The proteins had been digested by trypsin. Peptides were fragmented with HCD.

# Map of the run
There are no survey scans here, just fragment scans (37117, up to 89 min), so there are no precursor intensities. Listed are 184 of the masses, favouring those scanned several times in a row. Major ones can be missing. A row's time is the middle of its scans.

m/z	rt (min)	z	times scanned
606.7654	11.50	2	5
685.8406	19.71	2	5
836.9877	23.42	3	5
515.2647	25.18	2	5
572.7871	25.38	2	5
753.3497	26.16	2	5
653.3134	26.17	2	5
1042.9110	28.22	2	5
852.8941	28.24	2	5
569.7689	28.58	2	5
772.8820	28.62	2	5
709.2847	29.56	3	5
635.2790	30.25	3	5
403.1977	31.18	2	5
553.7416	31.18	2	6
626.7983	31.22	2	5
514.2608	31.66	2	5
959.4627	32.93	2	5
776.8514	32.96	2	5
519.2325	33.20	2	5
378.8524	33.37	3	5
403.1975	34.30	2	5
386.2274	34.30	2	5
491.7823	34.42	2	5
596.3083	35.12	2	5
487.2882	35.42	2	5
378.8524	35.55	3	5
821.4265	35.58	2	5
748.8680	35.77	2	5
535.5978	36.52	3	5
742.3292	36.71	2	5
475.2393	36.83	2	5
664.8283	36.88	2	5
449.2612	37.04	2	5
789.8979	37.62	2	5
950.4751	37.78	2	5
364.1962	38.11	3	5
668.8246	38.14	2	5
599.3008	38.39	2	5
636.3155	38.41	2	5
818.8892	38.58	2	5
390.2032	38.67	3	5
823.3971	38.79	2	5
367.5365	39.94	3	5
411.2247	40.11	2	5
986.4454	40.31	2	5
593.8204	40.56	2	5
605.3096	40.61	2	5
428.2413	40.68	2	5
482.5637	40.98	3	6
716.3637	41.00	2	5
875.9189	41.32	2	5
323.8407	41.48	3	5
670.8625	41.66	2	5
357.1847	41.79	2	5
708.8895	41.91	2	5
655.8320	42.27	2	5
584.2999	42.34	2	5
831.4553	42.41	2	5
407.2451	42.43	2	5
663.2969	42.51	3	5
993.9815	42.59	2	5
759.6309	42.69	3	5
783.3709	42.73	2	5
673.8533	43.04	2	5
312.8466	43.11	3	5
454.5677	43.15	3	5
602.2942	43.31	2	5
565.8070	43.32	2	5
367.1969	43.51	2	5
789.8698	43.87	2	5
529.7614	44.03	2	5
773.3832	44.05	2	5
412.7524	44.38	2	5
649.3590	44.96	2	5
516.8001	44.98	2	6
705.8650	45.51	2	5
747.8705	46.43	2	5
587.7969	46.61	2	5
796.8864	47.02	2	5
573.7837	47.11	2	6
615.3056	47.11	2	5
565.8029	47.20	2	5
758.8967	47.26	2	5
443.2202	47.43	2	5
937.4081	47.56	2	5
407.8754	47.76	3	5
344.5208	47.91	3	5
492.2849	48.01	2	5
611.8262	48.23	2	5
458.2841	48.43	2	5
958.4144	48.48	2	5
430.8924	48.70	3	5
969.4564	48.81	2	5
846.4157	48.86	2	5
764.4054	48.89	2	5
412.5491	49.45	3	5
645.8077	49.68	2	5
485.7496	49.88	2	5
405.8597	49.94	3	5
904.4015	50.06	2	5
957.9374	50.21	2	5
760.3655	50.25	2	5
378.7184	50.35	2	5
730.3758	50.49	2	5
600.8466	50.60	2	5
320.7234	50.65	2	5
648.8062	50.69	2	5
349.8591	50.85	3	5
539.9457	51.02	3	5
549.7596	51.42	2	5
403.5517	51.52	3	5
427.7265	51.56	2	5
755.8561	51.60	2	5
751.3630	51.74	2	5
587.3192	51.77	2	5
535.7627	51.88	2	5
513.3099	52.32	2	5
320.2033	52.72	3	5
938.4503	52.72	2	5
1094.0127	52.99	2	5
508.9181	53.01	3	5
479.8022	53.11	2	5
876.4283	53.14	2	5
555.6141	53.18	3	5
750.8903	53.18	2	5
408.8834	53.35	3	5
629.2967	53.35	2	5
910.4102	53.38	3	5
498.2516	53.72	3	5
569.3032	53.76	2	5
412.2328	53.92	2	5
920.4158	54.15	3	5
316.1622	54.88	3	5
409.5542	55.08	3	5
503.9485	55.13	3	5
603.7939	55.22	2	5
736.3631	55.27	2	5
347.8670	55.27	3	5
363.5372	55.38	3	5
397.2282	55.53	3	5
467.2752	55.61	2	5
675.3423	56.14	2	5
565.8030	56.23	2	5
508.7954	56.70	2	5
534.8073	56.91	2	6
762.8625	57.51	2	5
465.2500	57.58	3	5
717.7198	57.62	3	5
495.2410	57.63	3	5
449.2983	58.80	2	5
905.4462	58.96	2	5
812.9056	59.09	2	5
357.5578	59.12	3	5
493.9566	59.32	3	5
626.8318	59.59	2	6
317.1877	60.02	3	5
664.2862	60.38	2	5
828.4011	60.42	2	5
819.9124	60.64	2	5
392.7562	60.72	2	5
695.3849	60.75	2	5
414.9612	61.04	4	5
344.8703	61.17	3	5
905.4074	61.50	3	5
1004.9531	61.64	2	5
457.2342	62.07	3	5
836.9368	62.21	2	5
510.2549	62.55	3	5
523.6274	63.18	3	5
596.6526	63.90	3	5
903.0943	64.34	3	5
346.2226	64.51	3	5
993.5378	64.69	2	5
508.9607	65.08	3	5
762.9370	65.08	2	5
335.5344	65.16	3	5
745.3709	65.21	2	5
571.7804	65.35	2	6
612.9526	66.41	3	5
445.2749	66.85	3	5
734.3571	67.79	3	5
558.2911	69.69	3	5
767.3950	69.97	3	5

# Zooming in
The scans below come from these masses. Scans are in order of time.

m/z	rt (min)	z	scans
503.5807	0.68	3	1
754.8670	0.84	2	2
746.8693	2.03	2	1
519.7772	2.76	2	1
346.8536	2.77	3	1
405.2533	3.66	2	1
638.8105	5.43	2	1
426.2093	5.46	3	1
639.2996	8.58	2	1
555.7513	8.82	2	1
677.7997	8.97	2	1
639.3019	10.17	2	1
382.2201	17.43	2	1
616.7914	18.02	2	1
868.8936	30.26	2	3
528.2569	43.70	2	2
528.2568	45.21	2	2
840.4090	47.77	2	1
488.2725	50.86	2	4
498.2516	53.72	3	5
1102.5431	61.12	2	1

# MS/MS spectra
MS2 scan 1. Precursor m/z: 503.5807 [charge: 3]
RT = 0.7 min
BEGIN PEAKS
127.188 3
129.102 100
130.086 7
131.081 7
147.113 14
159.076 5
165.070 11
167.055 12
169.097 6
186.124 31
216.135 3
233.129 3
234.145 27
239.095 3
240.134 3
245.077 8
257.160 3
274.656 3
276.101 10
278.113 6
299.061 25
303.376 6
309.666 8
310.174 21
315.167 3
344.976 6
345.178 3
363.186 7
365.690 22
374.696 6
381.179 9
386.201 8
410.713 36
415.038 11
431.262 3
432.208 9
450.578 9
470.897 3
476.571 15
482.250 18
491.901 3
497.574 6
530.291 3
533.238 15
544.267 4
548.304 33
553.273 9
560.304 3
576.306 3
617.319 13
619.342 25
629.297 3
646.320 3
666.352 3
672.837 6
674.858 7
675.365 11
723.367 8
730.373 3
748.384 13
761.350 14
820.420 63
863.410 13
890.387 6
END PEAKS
Proposed peptides:
- M[Oxidation]QKEIDEAGKESK (99%)
Identified fragments: 129.102 (y1-H2O), 548.304 (y5), 186.124 (int(GK)), 234.145 (y2), 619.342 (y6), 365.690 (y7-H2O++), 310.174 (y6++), 482.250 (precursor-CH4SO+++), 533.238 (b4), 147.113 (y1), 761.350 (b6), 748.384 (y7), 863.410 (y8), 617.319 (y11++), 276.101 (b2), 381.179 (b6++), 432.208 (y8++), 553.273 (y10++), 245.077 (int(DE)), 386.201 (int(QKE)), 363.186 (y3), 130.086 (y1-NH3), 890.387 (b7), 497.574 (precursor-H2O+++), 672.837 (y12-NH3++), 374.696 (y7++), 544.267 (y10-H2O++), 345.178 (y3-H2O), 629.297 (b5-NH3), 274.656 (y5++), 646.320 (b5), 530.291 (y5-H2O), 216.135 (y2-H2O), 730.373 (y7-H2O), 315.167 (int(GKE)), 257.160 (int(QK))

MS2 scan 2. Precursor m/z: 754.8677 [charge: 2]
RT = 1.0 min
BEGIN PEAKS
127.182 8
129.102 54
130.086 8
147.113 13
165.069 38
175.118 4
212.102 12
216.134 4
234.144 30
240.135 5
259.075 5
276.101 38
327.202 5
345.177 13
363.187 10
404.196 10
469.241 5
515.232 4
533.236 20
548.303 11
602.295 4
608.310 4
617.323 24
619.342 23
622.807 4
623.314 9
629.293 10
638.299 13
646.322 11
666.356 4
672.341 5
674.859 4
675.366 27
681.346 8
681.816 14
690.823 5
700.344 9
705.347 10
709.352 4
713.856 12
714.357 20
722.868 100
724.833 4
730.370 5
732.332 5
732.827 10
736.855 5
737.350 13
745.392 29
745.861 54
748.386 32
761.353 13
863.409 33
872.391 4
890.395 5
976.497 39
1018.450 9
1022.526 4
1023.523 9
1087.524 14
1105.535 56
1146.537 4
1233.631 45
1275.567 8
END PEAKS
The same neutral mass as scan 1, at another charge and at about the same time. Shared peaks include scan 1's y1, y2, y3, y5, y6, y7, y8 and y11++.
Proposed peptides:
- M[Oxidation]QKEIDEAGKESK (99%)
Identified fragments: 722.868 (precursor-CH4SO++), 1105.535 (y10), 745.861 (precursor-H2O++), 129.102 (y1-H2O), 1233.631 (y11), 976.497 (y9), 276.101 (b2), 863.409 (y8), 748.386 (y7), 234.144 (y2), 617.323 (y11++), 619.342 (y6), 533.236 (b4), 1087.524 (y10-H2O), 681.816 (b12++), 345.177 (y3-H2O), 761.353 (b6), 638.299 (b11++), 147.113 (y1), 212.102 (b2-CH4SO), 646.322 (b5), 548.303 (y5), 629.293 (b5-NH3), 363.187 (y3), 404.196 (b3), 1018.450 (b9), 130.086 (y1-NH3), 681.346 (y12++), 672.341 (y12-H2O++), 890.395 (b7), 469.241 (b4-CH4SO), 730.370 (y7-H2O), 259.075 (b2-NH3), 872.391 (b7-H2O), 1146.537 (b10), 216.134 (y2-H2O), 608.310 (y11-H2O++), 515.232 (b4-H2O)

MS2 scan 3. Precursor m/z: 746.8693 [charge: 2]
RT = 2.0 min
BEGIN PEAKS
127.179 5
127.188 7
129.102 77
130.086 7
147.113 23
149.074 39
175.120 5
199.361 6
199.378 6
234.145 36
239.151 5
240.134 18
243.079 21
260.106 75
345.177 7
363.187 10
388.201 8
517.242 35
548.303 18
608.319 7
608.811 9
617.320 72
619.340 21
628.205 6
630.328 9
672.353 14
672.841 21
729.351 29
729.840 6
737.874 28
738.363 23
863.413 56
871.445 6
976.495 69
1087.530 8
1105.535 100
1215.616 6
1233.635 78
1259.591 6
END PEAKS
Against scan 1, this peptide measures about 16.00 Da lighter. Recurring here: that scan's y1, y2, y3, y5, y6, y8 and y11++. Shifted by that mass: that scan's b2 to 260.106, b4 to 517.242, b5 to 630.328.
Proposed peptides:
- MQKEIDEAGKESK (99%)
Identified fragments: 1105.535 (y10), 1233.635 (y11), 129.102 (y1-H2O), 260.106 (b2), 617.320 (y11++), 976.495 (y9), 863.413 (y8), 234.145 (y2), 517.242 (b4), 738.363 (precursor-NH3++), 147.113 (y1), 619.340 (y6), 672.841 (y12-NH3++), 243.079 (b2-NH3), 548.303 (y5), 363.187 (y3), 630.328 (b5), 608.811 (y11-NH3++), 388.201 (b3), 1087.530 (y10-H2O), 345.177 (y3-H2O), 608.319 (y11-H2O++), 130.086 (y1-NH3), 1259.591 (b11), 1215.616 (y11-H2O)

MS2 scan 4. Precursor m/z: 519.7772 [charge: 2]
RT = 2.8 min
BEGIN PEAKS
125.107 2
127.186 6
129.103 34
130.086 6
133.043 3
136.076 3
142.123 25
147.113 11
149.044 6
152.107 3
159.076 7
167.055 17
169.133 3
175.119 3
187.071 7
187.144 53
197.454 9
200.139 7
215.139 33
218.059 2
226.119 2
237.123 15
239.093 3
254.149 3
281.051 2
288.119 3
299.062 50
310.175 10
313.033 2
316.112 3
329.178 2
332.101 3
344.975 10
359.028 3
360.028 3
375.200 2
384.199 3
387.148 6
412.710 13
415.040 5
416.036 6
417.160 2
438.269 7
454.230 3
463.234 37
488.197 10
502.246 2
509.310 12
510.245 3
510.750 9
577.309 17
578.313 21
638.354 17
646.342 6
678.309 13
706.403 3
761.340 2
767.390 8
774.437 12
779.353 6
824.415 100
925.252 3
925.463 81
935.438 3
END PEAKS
Proposed peptides:
- ITGEEAKYK (99%)
Identified fragments: 824.415 (y7), 925.463 (y8), 187.144 (a2), 463.234 (y8++), 129.103 (y1-H2O), 215.139 (b2), 638.354 (y5), 412.710 (y7++), 509.310 (y4), 147.113 (y1), 310.175 (y2), 767.390 (y6), 187.071 (int(GE)), 159.076 (int(TG)), 200.139 (int(AK)), 438.269 (y3), 387.148 (int(GEEA)), 130.086 (y1-NH3), 288.119 (int(TGE)), 136.076 (immonium Y), 454.230 (y8-H2O++), 316.112 (int(GEE)), 384.199 (y6++), 254.149 (b3-H2O), 375.200 (y6-H2O++), 417.160 (int(TGEE))

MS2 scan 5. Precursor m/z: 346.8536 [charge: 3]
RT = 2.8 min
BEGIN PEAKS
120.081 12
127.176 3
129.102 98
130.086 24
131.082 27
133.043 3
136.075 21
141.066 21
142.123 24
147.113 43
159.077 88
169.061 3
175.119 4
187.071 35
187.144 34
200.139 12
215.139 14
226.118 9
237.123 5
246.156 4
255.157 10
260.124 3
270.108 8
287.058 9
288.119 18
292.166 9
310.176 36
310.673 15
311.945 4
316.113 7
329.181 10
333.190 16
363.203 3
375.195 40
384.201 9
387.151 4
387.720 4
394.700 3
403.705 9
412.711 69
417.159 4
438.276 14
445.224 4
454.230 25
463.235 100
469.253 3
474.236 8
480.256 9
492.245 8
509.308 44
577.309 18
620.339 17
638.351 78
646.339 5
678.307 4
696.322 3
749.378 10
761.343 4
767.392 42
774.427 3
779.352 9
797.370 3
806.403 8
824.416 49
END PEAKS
The same neutral mass as scan 4, at another charge and at about the same time. The peaks in common include that scan's y3, y4, y5, y6, y6++, y7, y7++ and y8++.
Proposed peptides:
- ITGEEAKYK (99%)
Identified fragments: 463.235 (y8++), 129.102 (y1-H2O), 159.077 (int(TG)), 638.351 (y5), 412.711 (y7++), 824.416 (y7), 509.308 (y4), 147.113 (y1), 767.392 (y6), 375.195 (y6-H2O++), 310.176 (y2), 187.071 (int(GE)), 187.144 (a2), 131.082 (int(TG-CO)), 454.230 (y8-H2O++), 130.086 (y1-NH3), 141.066 (int(TG-H2O)), 136.075 (immonium Y), 288.119 (int(TGE)), 620.339 (y5-H2O), 310.673 (y5-H2O++), 215.139 (b2), 438.276 (y3), 200.139 (int(AK)), 329.181 (int(EAK)), 749.378 (y6-H2O), 255.157 (y4++), 384.201 (y6++), 292.166 (y2-H2O), 403.705 (y7-H2O++), 270.108 (int(TGE-H2O)), 492.245 (int(EAKY)), 806.403 (y7-H2O), 316.113 (int(GEE)), 417.159 (int(TGEE)), 387.151 (int(GEEA)), 169.061 (int(GE-H2O)), 363.203 (int(AKY))

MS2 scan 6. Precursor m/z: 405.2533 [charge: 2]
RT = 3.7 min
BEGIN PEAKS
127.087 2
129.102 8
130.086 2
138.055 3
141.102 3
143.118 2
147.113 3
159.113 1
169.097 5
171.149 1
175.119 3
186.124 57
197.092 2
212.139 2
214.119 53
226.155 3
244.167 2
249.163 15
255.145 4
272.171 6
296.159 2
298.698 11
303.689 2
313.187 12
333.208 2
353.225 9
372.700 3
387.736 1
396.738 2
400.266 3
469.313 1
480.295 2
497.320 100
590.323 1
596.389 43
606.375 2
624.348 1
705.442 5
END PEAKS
Proposed peptides:
- NVVPKPR (98%)
Identified fragments: 497.320 (y4), 186.124 (a2), 214.119 (b2), 596.389 (y5), 249.163 (y4++), 313.187 (b3), 298.698 (y5++), 272.171 (y2), 255.145 (y2-NH3), 226.155 (int(PK)), 175.119 (y1), 400.266 (y3), 296.159 (b3-NH3), 480.295 (y4-NH3), 396.738 (precursor-NH3++), 197.092 (b2-NH3)

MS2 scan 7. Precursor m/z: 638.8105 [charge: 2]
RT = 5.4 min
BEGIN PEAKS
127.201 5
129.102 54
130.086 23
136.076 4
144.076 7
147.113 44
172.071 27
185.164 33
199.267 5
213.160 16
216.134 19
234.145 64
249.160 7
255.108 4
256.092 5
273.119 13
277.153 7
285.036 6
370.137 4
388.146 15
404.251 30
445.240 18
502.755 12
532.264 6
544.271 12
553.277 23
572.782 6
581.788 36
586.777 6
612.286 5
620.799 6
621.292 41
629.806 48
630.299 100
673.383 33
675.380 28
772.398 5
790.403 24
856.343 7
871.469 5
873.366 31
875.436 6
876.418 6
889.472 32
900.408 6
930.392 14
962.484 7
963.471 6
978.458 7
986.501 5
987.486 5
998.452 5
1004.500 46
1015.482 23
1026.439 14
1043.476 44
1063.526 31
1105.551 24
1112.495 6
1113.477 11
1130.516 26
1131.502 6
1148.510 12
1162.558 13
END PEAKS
Proposed peptides:
- NGTDVDRDGLSK (99%)
Identified fragments: 630.299 (precursor-NH3++), 234.145 (y2), 129.102 (y1-H2O), 629.806 (precursor-H2O++), 1004.500 (y9), 1043.476 (b10), 147.113 (y1), 581.788 (y11++), 889.472 (y8), 873.366 (b8), 404.251 (y4), 675.380 (y6), 172.071 (b2), 1130.516 (b11), 790.403 (y7), 1105.551 (y10), 1015.482 (a10), 553.277 (y10++), 130.086 (y1-NH3), 216.134 (y2-H2O), 445.240 (y8++), 388.146 (b4), 1026.439 (b10-NH3), 930.392 (b9), 1162.558 (y11), 273.119 (b3), 502.755 (y9++), 544.271 (y10-H2O++), 1113.477 (b11-NH3), 144.076 (a2), 856.343 (b8-NH3), 1112.495 (b11-H2O), 572.782 (y11-H2O++), 256.092 (b3-NH3), 772.398 (y7-H2O), 871.469 (y8-H2O), 986.501 (y9-H2O), 370.137 (b4-H2O), 255.108 (b3-H2O)

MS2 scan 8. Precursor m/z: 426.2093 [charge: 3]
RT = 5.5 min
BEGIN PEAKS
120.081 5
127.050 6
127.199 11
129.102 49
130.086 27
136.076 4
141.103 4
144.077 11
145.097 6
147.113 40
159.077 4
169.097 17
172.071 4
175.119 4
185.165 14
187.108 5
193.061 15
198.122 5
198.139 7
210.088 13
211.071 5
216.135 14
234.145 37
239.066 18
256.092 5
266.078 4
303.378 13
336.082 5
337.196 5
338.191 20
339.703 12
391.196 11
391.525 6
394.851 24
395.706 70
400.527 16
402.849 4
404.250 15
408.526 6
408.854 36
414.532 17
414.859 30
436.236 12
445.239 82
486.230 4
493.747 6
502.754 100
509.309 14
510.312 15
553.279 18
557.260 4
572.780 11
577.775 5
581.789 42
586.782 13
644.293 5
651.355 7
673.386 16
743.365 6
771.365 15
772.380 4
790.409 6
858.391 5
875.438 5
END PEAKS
The same neutral mass as scan 7, at another charge and at about the same time. Shared peaks include that scan's y1, y2, y4, y7, y8++, y9++, y10++ and y11++.
Proposed peptides:
- NGTDVDRDGLSK (99%)
Identified fragments: 502.754 (y9++), 445.239 (y8++), 395.706 (y7++), 129.102 (y1-H2O), 581.789 (y11++), 147.113 (y1), 234.145 (y2), 130.086 (y1-NH3), 338.191 (y6++), 553.279 (y10++), 404.250 (y4), 216.135 (y2-H2O), 436.236 (y8-H2O++), 144.077 (a2), 572.780 (y11-H2O++), 790.409 (y7), 493.747 (y9-H2O++), 256.092 (b3-NH3), 172.071 (b2), 486.230 (int(DVDR)), 159.077 (int(GT))

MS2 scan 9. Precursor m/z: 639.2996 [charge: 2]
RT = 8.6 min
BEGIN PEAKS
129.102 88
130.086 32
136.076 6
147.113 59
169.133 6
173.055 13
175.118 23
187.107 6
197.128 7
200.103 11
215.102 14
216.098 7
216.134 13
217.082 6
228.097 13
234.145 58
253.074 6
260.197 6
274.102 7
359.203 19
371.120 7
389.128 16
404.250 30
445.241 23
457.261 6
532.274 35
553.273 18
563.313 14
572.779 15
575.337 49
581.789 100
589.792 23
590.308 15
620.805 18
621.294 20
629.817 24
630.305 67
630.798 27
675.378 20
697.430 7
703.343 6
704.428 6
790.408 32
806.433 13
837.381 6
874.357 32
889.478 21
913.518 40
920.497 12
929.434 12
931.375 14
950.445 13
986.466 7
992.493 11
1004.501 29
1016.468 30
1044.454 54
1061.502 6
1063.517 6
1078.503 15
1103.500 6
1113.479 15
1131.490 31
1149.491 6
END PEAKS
Relative to scan 7, the neutral mass is about 0.98 Da heavier. The peaks in common include scan 7's y4, y6, y7, y8, y8++, y9, y10++ and y11++. Moved by the same mass: scan 7's b2 to 173.055, b3 to 274.102, b4 to 389.128, b8 to 874.357, b9 to 931.375.
Proposed peptides:
- N[Deamidated]GTDVDRDGLSK (99%)
Identified fragments: 581.789 (y11++), 129.102 (y1-H2O), 630.305 (precursor-H2O++), 147.113 (y1), 234.145 (y2), 1044.454 (b10), 874.357 (b8), 130.086 (y1-NH3), 790.408 (y7), 1131.490 (b11), 404.250 (y4), 1016.468 (a10), 1004.501 (y9), 445.241 (y8++), 889.478 (y8), 675.378 (y6), 553.273 (y10++), 389.128 (b4), 1113.479 (b11-H2O), 572.779 (y11-H2O++), 215.102 (int(DV)), 931.375 (b9), 216.134 (y2-H2O), 173.055 (b2), 371.120 (b4-H2O), 274.102 (b3), 1103.500 (a11), 187.107 (int(DV-CO)), 217.082 (int(TD))

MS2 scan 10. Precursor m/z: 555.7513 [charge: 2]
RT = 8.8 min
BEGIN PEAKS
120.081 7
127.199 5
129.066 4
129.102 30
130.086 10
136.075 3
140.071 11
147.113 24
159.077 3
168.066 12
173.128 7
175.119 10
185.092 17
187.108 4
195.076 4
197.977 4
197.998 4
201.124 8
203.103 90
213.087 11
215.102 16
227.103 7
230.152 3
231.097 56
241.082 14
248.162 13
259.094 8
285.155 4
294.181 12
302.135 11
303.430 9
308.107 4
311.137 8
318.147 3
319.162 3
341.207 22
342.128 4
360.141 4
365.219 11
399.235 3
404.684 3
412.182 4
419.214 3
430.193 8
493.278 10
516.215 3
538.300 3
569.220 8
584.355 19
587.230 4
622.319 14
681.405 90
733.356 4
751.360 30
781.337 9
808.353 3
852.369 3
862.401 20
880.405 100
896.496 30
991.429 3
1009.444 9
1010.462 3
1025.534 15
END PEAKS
Proposed peptides:
- TEEEEQAFK (99%)
Identified fragments: 880.405 (y7), 203.103 (a2), 231.097 (b2), 751.360 (y6), 129.102 (y1-H2O), 147.113 (y1), 862.401 (y7-H2O), 622.319 (y5), 241.082 (int(EE-H2O)), 294.181 (y2), 365.219 (y3), 213.087 (b2-H2O), 130.086 (y1-NH3), 493.278 (y4), 1009.444 (y8), 259.094 (int(EE)), 120.081 (immonium F), 360.141 (b3), 342.128 (b3-H2O), 733.356 (y6-H2O), 991.429 (y8-H2O)

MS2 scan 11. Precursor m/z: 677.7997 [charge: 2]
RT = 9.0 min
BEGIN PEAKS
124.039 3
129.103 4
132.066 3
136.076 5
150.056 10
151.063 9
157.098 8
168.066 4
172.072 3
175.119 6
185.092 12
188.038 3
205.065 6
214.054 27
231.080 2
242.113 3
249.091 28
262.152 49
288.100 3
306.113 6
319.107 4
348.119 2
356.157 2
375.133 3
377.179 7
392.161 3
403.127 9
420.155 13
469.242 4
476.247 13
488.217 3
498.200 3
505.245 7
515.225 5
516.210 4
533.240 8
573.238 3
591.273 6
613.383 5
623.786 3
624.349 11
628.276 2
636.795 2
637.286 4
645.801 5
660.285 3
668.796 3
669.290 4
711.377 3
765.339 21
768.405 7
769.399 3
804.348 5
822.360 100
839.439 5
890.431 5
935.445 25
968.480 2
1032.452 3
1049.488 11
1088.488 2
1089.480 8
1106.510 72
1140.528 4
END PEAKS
Proposed peptides:
- TM[Oxidation]GNLGSSDVDSR (99%)
Identified fragments: 822.360 (y8), 1106.510 (y11), 262.152 (y2), 249.091 (b2), 935.445 (y9), 765.339 (y7), 420.155 (b4), 476.247 (y4), 185.092 (b2-CH4SO), 1049.488 (y10), 403.127 (b4-NH3), 1089.480 (y11-NH3), 533.240 (b5), 505.245 (a5), 377.179 (y3), 591.273 (y5), 175.119 (y1), 205.065 (int(M[Oxidation]G)), 306.113 (b3), 804.348 (y8-H2O), 645.801 (precursor-CH4SO++), 515.225 (b5-H2O), 319.107 (int(M[Oxidation]GN)), 516.210 (b5-NH3), 669.290 (precursor-NH3++), 469.242 (b5-CH4SO), 668.796 (precursor-H2O++), 288.100 (b3-H2O), 172.072 (int(GN)), 1032.452 (y10-NH3), 573.238 (b6-NH3), 392.161 (a4), 242.113 (b3-CH4SO), 231.080 (b2-H2O), 356.157 (b4-CH4SO)

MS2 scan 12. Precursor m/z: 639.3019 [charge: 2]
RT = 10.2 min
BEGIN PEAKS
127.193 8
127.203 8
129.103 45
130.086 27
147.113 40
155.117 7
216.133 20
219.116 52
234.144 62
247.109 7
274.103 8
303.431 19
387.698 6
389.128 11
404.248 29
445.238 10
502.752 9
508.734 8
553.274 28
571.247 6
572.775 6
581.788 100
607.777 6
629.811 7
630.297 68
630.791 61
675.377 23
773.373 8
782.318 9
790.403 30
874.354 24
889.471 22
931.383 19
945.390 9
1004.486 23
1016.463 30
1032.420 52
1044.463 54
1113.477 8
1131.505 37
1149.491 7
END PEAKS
The same precursor as scan 9, but 2 min later. The peaks in common include that scan's y4, y6, y7, y8, y8++, y9, y10++ and y11++.
Proposed peptides:
- N[Deamidated]GTDVDRDGLSK (99%)
Identified fragments: 581.788 (y11++), 630.297 (precursor-H2O++), 234.144 (y2), 630.791 (precursor-NH3++), 1044.463 (b10), 129.103 (y1-H2O), 147.113 (y1), 1131.505 (b11), 1016.463 (a10), 790.403 (y7), 404.248 (y4), 553.274 (y10++), 130.086 (y1-NH3), 874.354 (b8), 1004.486 (y9), 675.377 (y6), 889.471 (y8), 216.133 (y2-H2O), 931.383 (b9), 389.128 (b4), 445.238 (y8++), 502.752 (y9++), 773.373 (y7-NH3), 274.103 (b3), 1113.477 (b11-H2O), 572.775 (y11-H2O++)

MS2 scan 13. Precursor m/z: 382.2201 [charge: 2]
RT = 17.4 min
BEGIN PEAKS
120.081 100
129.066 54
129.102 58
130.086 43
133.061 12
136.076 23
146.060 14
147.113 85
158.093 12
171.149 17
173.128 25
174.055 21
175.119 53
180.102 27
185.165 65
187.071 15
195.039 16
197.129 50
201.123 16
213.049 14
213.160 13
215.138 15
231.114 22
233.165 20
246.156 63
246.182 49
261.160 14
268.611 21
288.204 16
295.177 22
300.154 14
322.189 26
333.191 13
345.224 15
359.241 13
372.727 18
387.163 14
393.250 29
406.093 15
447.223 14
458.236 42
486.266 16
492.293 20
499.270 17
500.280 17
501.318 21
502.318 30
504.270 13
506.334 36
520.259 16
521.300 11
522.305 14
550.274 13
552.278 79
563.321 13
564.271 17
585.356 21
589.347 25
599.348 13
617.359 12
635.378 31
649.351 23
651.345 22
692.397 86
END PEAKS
Proposed peptides:
- AGEIFVK (85%)
- GAELVFK (15%)
Another sequence also explains some of the peaks.
Identified fragments for the leading candidate: 120.081 (immonium F), 692.397 (y6), 147.113 (y1), 129.102 (y1-H2O), 129.066 (b2), 246.182 (y2), 130.086 (y1-NH3), 506.334 (y4), 635.378 (y5), 393.250 (y3), 447.223 (int(GEIF)), 300.154 (int(GEI))

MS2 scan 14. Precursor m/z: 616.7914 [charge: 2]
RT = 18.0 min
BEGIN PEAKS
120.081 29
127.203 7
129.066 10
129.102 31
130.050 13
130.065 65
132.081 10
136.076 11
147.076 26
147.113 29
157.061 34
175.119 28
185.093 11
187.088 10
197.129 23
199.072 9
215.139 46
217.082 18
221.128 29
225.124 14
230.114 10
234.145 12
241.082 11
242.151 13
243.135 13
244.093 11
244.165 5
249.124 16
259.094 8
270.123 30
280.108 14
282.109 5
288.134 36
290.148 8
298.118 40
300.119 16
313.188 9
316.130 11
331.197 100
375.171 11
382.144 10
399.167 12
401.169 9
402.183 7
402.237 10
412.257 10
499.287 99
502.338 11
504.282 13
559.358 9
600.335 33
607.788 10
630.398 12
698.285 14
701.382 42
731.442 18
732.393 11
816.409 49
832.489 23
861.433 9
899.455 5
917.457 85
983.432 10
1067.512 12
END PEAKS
Proposed peptides:
- EWTDTTPAPSK (99%)
Identified fragments: 331.197 (y3), 499.287 (y5), 917.457 (y9), 816.409 (y8), 701.382 (y7), 298.118 (b2-H2O), 288.134 (a2), 600.335 (y6), 129.102 (y1-H2O), 147.113 (y1), 217.082 (int(TD)), 234.145 (y2), 399.167 (b3-H2O), 185.093 (int(PS)), 316.130 (b2), 607.788 (precursor-H2O++), 402.237 (y4), 199.072 (int(TD-H2O)), 313.188 (y3-H2O), 899.455 (y9-H2O)

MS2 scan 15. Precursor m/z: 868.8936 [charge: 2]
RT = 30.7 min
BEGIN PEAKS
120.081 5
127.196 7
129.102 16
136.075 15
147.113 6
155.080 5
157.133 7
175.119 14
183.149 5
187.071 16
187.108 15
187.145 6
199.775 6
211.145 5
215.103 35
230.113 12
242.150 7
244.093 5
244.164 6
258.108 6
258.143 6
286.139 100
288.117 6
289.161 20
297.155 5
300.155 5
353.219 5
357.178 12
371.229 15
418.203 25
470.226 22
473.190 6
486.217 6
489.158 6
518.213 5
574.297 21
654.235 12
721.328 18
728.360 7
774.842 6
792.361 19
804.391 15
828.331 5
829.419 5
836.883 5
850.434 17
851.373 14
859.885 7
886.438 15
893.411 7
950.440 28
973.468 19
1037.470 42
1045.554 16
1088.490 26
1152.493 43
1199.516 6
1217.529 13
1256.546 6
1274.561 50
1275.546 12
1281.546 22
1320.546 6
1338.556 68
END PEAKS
Proposed peptides:
- VDALGEDSGTAM[Oxidation]GVENR (99%)
Identified fragments: 286.139 (b3), 1338.556 (y13), 1274.561 (y13-CH4SO), 1152.493 (y11), 1037.470 (y10), 215.103 (b2), 950.440 (y9), 1088.490 (y11-CH4SO), 418.203 (y3), 1281.546 (y12), 574.297 (y5), 289.161 (y2), 792.361 (y7), 973.468 (y10-CH4SO), 721.328 (y6), 187.071 (int(DA)), 187.108 (a2), 886.438 (y9-CH4SO), 175.119 (y1), 357.178 (int(DALG)), 230.113 (int(GTA)), 242.150 (int(ALG)), 859.885 (precursor-H2O++), 893.411 (y8), 258.143 (a3), 1320.546 (y13-H2O), 300.155 (int(DAL)), 829.419 (y8-CH4SO), 244.093 (int(EN))

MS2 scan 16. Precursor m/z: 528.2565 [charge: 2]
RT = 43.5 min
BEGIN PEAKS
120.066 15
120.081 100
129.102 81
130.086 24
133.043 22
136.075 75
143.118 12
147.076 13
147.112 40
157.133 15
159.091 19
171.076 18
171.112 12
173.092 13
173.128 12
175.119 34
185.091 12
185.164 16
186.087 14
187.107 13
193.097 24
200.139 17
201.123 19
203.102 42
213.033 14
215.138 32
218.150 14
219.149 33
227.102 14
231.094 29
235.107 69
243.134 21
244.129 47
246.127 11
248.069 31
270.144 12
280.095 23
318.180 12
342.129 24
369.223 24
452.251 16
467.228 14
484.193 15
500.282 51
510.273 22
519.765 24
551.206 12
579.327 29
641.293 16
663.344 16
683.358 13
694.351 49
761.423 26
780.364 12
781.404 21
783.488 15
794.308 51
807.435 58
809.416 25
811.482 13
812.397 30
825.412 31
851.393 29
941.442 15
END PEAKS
Proposed peptides:
- TEALAM[Oxidation]FEK (65%)
- something unlisted (35%)
Identified fragments: 120.081 (immonium F), 129.102 (y1-H2O), 203.102 (a2), 147.112 (y1), 825.412 (y7), 231.094 (b2), 130.086 (y1-NH3), 641.293 (y5), 780.364 (b7)

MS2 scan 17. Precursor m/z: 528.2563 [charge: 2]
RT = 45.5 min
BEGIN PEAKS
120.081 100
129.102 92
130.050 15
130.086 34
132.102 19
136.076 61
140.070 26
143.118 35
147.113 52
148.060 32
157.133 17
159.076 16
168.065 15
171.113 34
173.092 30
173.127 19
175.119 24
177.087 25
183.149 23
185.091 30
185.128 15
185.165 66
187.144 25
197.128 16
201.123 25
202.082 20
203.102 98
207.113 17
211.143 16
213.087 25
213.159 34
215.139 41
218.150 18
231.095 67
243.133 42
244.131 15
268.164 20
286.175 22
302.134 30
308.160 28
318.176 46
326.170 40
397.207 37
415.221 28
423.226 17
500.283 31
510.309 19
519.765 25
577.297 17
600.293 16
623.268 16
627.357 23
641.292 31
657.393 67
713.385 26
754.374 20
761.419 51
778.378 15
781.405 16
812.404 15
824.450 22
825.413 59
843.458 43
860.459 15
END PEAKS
Proposed peptides:
- TEALAM[Oxidation]FEK (99%)
Identified fragments: 120.081 (immonium F), 203.102 (a2), 129.102 (y1-H2O), 231.095 (b2), 825.413 (y7), 147.113 (y1), 761.419 (y7-CH4SO), 397.207 (b4-H2O), 130.086 (y1-NH3), 641.292 (y5), 302.134 (b3), 415.221 (b4), 213.087 (b2-H2O), 754.374 (y6), 577.297 (y5-CH4SO), 423.226 (y3)

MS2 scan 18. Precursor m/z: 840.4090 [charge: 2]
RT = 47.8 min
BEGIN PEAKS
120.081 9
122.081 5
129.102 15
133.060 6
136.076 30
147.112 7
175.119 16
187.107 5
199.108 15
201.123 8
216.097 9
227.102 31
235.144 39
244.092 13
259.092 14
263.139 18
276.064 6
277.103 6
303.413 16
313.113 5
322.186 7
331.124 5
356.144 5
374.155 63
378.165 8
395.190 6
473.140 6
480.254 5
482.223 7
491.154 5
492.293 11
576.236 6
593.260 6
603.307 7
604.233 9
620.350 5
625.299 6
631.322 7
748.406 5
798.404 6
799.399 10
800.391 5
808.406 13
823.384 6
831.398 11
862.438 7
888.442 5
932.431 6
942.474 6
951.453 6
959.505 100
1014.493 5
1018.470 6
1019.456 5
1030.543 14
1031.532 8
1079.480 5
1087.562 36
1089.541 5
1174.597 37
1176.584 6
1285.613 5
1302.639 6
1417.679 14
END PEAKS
Proposed peptides:
- YVDQSGAPNQQGLFR (99%)
Identified fragments: 959.505 (y8), 235.144 (a2), 1174.597 (y11), 1087.562 (y10), 136.076 (immonium Y), 263.139 (b2), 175.119 (y1), 1417.679 (y13), 1030.543 (y9), 244.092 (int(DQ)), 831.398 (precursor-H2O++), 492.293 (y4), 120.081 (immonium F), 216.097 (int(QS)), 378.165 (b3), 322.186 (y2), 1302.639 (y12), 942.474 (y8-NH3), 576.236 (b5-NH3), 593.260 (b5), 1285.613 (y12-NH3), 480.254 (y8++), 748.406 (y6), 331.124 (int(DQS)), 620.350 (y5), 313.113 (int(DQS-H2O))

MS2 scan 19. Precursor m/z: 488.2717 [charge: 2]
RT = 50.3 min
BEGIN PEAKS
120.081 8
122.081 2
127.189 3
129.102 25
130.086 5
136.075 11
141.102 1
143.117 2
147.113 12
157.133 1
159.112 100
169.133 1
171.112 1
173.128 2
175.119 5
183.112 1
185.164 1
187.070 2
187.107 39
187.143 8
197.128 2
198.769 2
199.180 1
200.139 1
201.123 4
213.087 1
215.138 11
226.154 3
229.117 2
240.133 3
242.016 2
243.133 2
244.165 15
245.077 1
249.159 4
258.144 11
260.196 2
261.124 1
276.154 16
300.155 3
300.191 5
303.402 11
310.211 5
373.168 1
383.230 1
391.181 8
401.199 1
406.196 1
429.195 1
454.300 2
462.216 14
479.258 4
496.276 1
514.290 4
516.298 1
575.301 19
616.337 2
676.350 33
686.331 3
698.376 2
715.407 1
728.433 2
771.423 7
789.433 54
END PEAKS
Proposed peptides:
- SVLTLADEK (99%)
Identified fragments: 159.112 (a2), 789.433 (y7), 187.107 (b2), 676.350 (y6), 129.102 (y1-H2O), 575.301 (y5), 276.154 (y2), 462.216 (y4), 147.113 (y1), 215.138 (int(LT)), 258.144 (y2-H2O), 391.181 (y3), 187.143 (int(LT-CO)), 771.423 (y7-H2O), 130.086 (y1-NH3), 300.191 (b3), 300.155 (int(LAD)), 197.128 (int(LT-H2O)), 187.070 (int(AD)), 401.199 (int(TLAD)), 245.077 (int(DE)), 429.195 (int(LADE)), 373.168 (y3-H2O), 383.230 (b4-H2O)

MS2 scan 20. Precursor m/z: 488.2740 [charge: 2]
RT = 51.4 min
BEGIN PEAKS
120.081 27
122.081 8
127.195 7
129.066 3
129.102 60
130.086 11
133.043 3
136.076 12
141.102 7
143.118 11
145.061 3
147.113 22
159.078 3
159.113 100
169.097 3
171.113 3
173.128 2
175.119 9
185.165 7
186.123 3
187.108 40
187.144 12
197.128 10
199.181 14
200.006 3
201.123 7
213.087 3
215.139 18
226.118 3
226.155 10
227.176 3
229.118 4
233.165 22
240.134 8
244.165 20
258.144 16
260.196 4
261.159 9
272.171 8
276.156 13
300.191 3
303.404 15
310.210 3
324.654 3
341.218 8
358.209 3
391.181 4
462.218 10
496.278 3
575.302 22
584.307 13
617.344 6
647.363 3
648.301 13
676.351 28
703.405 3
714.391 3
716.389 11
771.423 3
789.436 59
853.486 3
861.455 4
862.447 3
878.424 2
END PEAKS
Same precursor as scan 19. The peaks in common include scan 19's b3, y1, y2, y3, y4, y5, y6 and y7.
Proposed peptides:
- SVLTLADEK (99%)
Identified fragments: 159.113 (a2), 129.102 (y1-H2O), 789.436 (y7), 187.108 (b2), 676.351 (y6), 147.113 (y1), 575.302 (y5), 215.139 (int(LT)), 258.144 (y2-H2O), 276.156 (y2), 187.144 (int(LT-CO)), 130.086 (y1-NH3), 462.218 (y4), 197.128 (int(LT-H2O)), 391.181 (y3), 771.423 (y7-H2O), 300.191 (b3), 169.097 (b2-H2O)

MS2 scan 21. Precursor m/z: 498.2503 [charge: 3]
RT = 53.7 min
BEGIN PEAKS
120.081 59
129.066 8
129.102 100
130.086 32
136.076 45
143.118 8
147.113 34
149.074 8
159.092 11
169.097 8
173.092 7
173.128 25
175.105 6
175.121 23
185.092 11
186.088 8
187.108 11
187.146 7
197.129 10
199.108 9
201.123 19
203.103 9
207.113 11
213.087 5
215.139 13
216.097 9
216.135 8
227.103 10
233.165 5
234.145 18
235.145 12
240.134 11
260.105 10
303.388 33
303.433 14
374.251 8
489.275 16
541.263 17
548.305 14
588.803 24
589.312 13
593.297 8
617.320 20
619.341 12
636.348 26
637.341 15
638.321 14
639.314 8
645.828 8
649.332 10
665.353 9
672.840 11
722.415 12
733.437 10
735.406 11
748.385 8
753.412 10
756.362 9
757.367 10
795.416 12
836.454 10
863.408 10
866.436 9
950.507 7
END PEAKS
The same neutral mass as scan 3, at another charge, but 52 min later. Shared peaks include scan 3's b2, y1, y2, y5, y6, y8 and y11++.
Proposed peptides:
- MQKEIDEAGKESK (99%)
Identified fragments: 129.102 (y1-H2O), 147.113 (y1), 130.086 (y1-NH3), 617.320 (y11++), 234.145 (y2), 548.305 (y5), 619.341 (y6), 672.840 (y12-NH3++), 260.105 (b2), 863.408 (y8), 748.385 (y7), 216.135 (y2-H2O), 173.092 (y3-H2O++)

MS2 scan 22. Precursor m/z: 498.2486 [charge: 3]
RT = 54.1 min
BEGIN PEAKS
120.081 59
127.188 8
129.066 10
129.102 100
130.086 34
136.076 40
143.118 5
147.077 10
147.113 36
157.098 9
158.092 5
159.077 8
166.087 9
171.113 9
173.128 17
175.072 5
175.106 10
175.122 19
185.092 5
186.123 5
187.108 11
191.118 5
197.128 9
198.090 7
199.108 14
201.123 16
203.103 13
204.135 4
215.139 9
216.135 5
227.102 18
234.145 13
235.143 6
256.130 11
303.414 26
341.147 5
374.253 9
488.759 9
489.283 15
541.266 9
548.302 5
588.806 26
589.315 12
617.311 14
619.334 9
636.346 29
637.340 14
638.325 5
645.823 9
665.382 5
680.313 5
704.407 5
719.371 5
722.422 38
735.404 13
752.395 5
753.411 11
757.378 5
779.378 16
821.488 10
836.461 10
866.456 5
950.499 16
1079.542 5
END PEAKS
The same neutral mass as scan 3, at another charge, but 52 min later. The peaks in common include scan 3's y1, y2, y5, y6 and y11++.
Proposed peptides:
- MQKEIDEAGKESK (90%)
Identified fragments: 129.102 (y1-H2O), 147.113 (y1), 130.086 (y1-NH3), 617.311 (y11++), 234.145 (y2), 619.334 (y6), 488.759 (y9++), 216.135 (y2-H2O), 548.302 (y5)

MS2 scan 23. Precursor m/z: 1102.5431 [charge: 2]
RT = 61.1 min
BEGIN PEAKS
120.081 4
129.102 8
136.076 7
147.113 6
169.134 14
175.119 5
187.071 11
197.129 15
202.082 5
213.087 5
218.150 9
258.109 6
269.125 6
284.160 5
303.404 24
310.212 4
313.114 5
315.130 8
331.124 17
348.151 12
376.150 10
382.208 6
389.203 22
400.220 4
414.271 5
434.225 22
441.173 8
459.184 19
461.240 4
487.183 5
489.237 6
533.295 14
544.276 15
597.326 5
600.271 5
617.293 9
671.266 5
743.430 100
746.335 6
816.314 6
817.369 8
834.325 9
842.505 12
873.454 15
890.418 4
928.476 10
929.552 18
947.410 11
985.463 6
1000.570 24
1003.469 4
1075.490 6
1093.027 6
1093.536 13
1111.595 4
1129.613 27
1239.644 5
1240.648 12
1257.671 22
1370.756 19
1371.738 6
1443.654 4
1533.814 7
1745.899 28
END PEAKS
Proposed peptides:
- SGGEQPDYLQEASVPIVSEAK (99%)
Identified fragments: 743.430 (y7), 1745.899 (y16), 1129.613 (y11), 1000.570 (y10), 1257.671 (y12), 434.225 (y4), 1370.756 (y13), 459.184 (b5), 331.124 (b4), 873.454 (y16++), 197.129 (int(VP)), 533.295 (y5), 169.134 (int(VP-CO)), 1093.536 (precursor-H2O++), 842.505 (y8), 1240.648 (y12-NH3), 187.071 (int(GE)), 947.410 (b9), 376.150 (int(PDY)), 928.476 (y17-H2O++), 617.293 (int(PDYLQ)), 834.325 (b8), 218.150 (y2), 315.130 (int(GEQ)), 441.173 (b5-H2O), 129.102 (y1-H2O), 1533.814 (y14), 136.076 (immonium Y), 816.314 (b8-H2O), 489.237 (int(PDYL)), 258.109 (int(EQ)), 746.335 (int(PDYLQE)), 147.113 (y1), 284.160 (int(SVP)), 597.326 (int(PIVSEA)), 313.114 (b4-H2O), 202.082 (b3), 213.087 (int(PD)), 671.266 (b7), 310.212 (int(VPI)), 1443.654 (b14-H2O), 1111.595 (y11-H2O)

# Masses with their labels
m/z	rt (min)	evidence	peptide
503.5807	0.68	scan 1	M[Oxidation]QKEIDEAGKESK
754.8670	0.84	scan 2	M[Oxidation]QKEIDEAGKESK
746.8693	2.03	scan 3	MQKEIDEAGKESK
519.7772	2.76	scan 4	ITGEEAKYK
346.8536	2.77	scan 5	ITGEEAKYK
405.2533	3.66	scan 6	NVVPKPR
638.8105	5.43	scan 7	NGTDVDRDGLSK
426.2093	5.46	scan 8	NGTDVDRDGLSK
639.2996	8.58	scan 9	N[Deamidated]GTDVDRDGLSK
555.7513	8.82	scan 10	TEEEEQAFK
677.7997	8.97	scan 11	TM[Oxidation]GNLGSSDVDSR
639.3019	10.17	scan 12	N[Deamidated]GTDVDRDGLSK
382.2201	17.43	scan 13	AGEIFVK
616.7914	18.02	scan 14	EWTDTTPAPSK
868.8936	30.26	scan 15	VDALGEDSGTAM[Oxidation]GVENR
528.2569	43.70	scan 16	TEALAM[Oxidation]FEK (uncertain)
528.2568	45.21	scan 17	TEALAM[Oxidation]FEK
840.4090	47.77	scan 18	YVDQSGAPNQQGLFR
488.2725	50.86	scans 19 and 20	SVLTLADEK
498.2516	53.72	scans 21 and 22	MQKEIDEAGKESK
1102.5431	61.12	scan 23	SGGEQPDYLQEASVPIVSEAK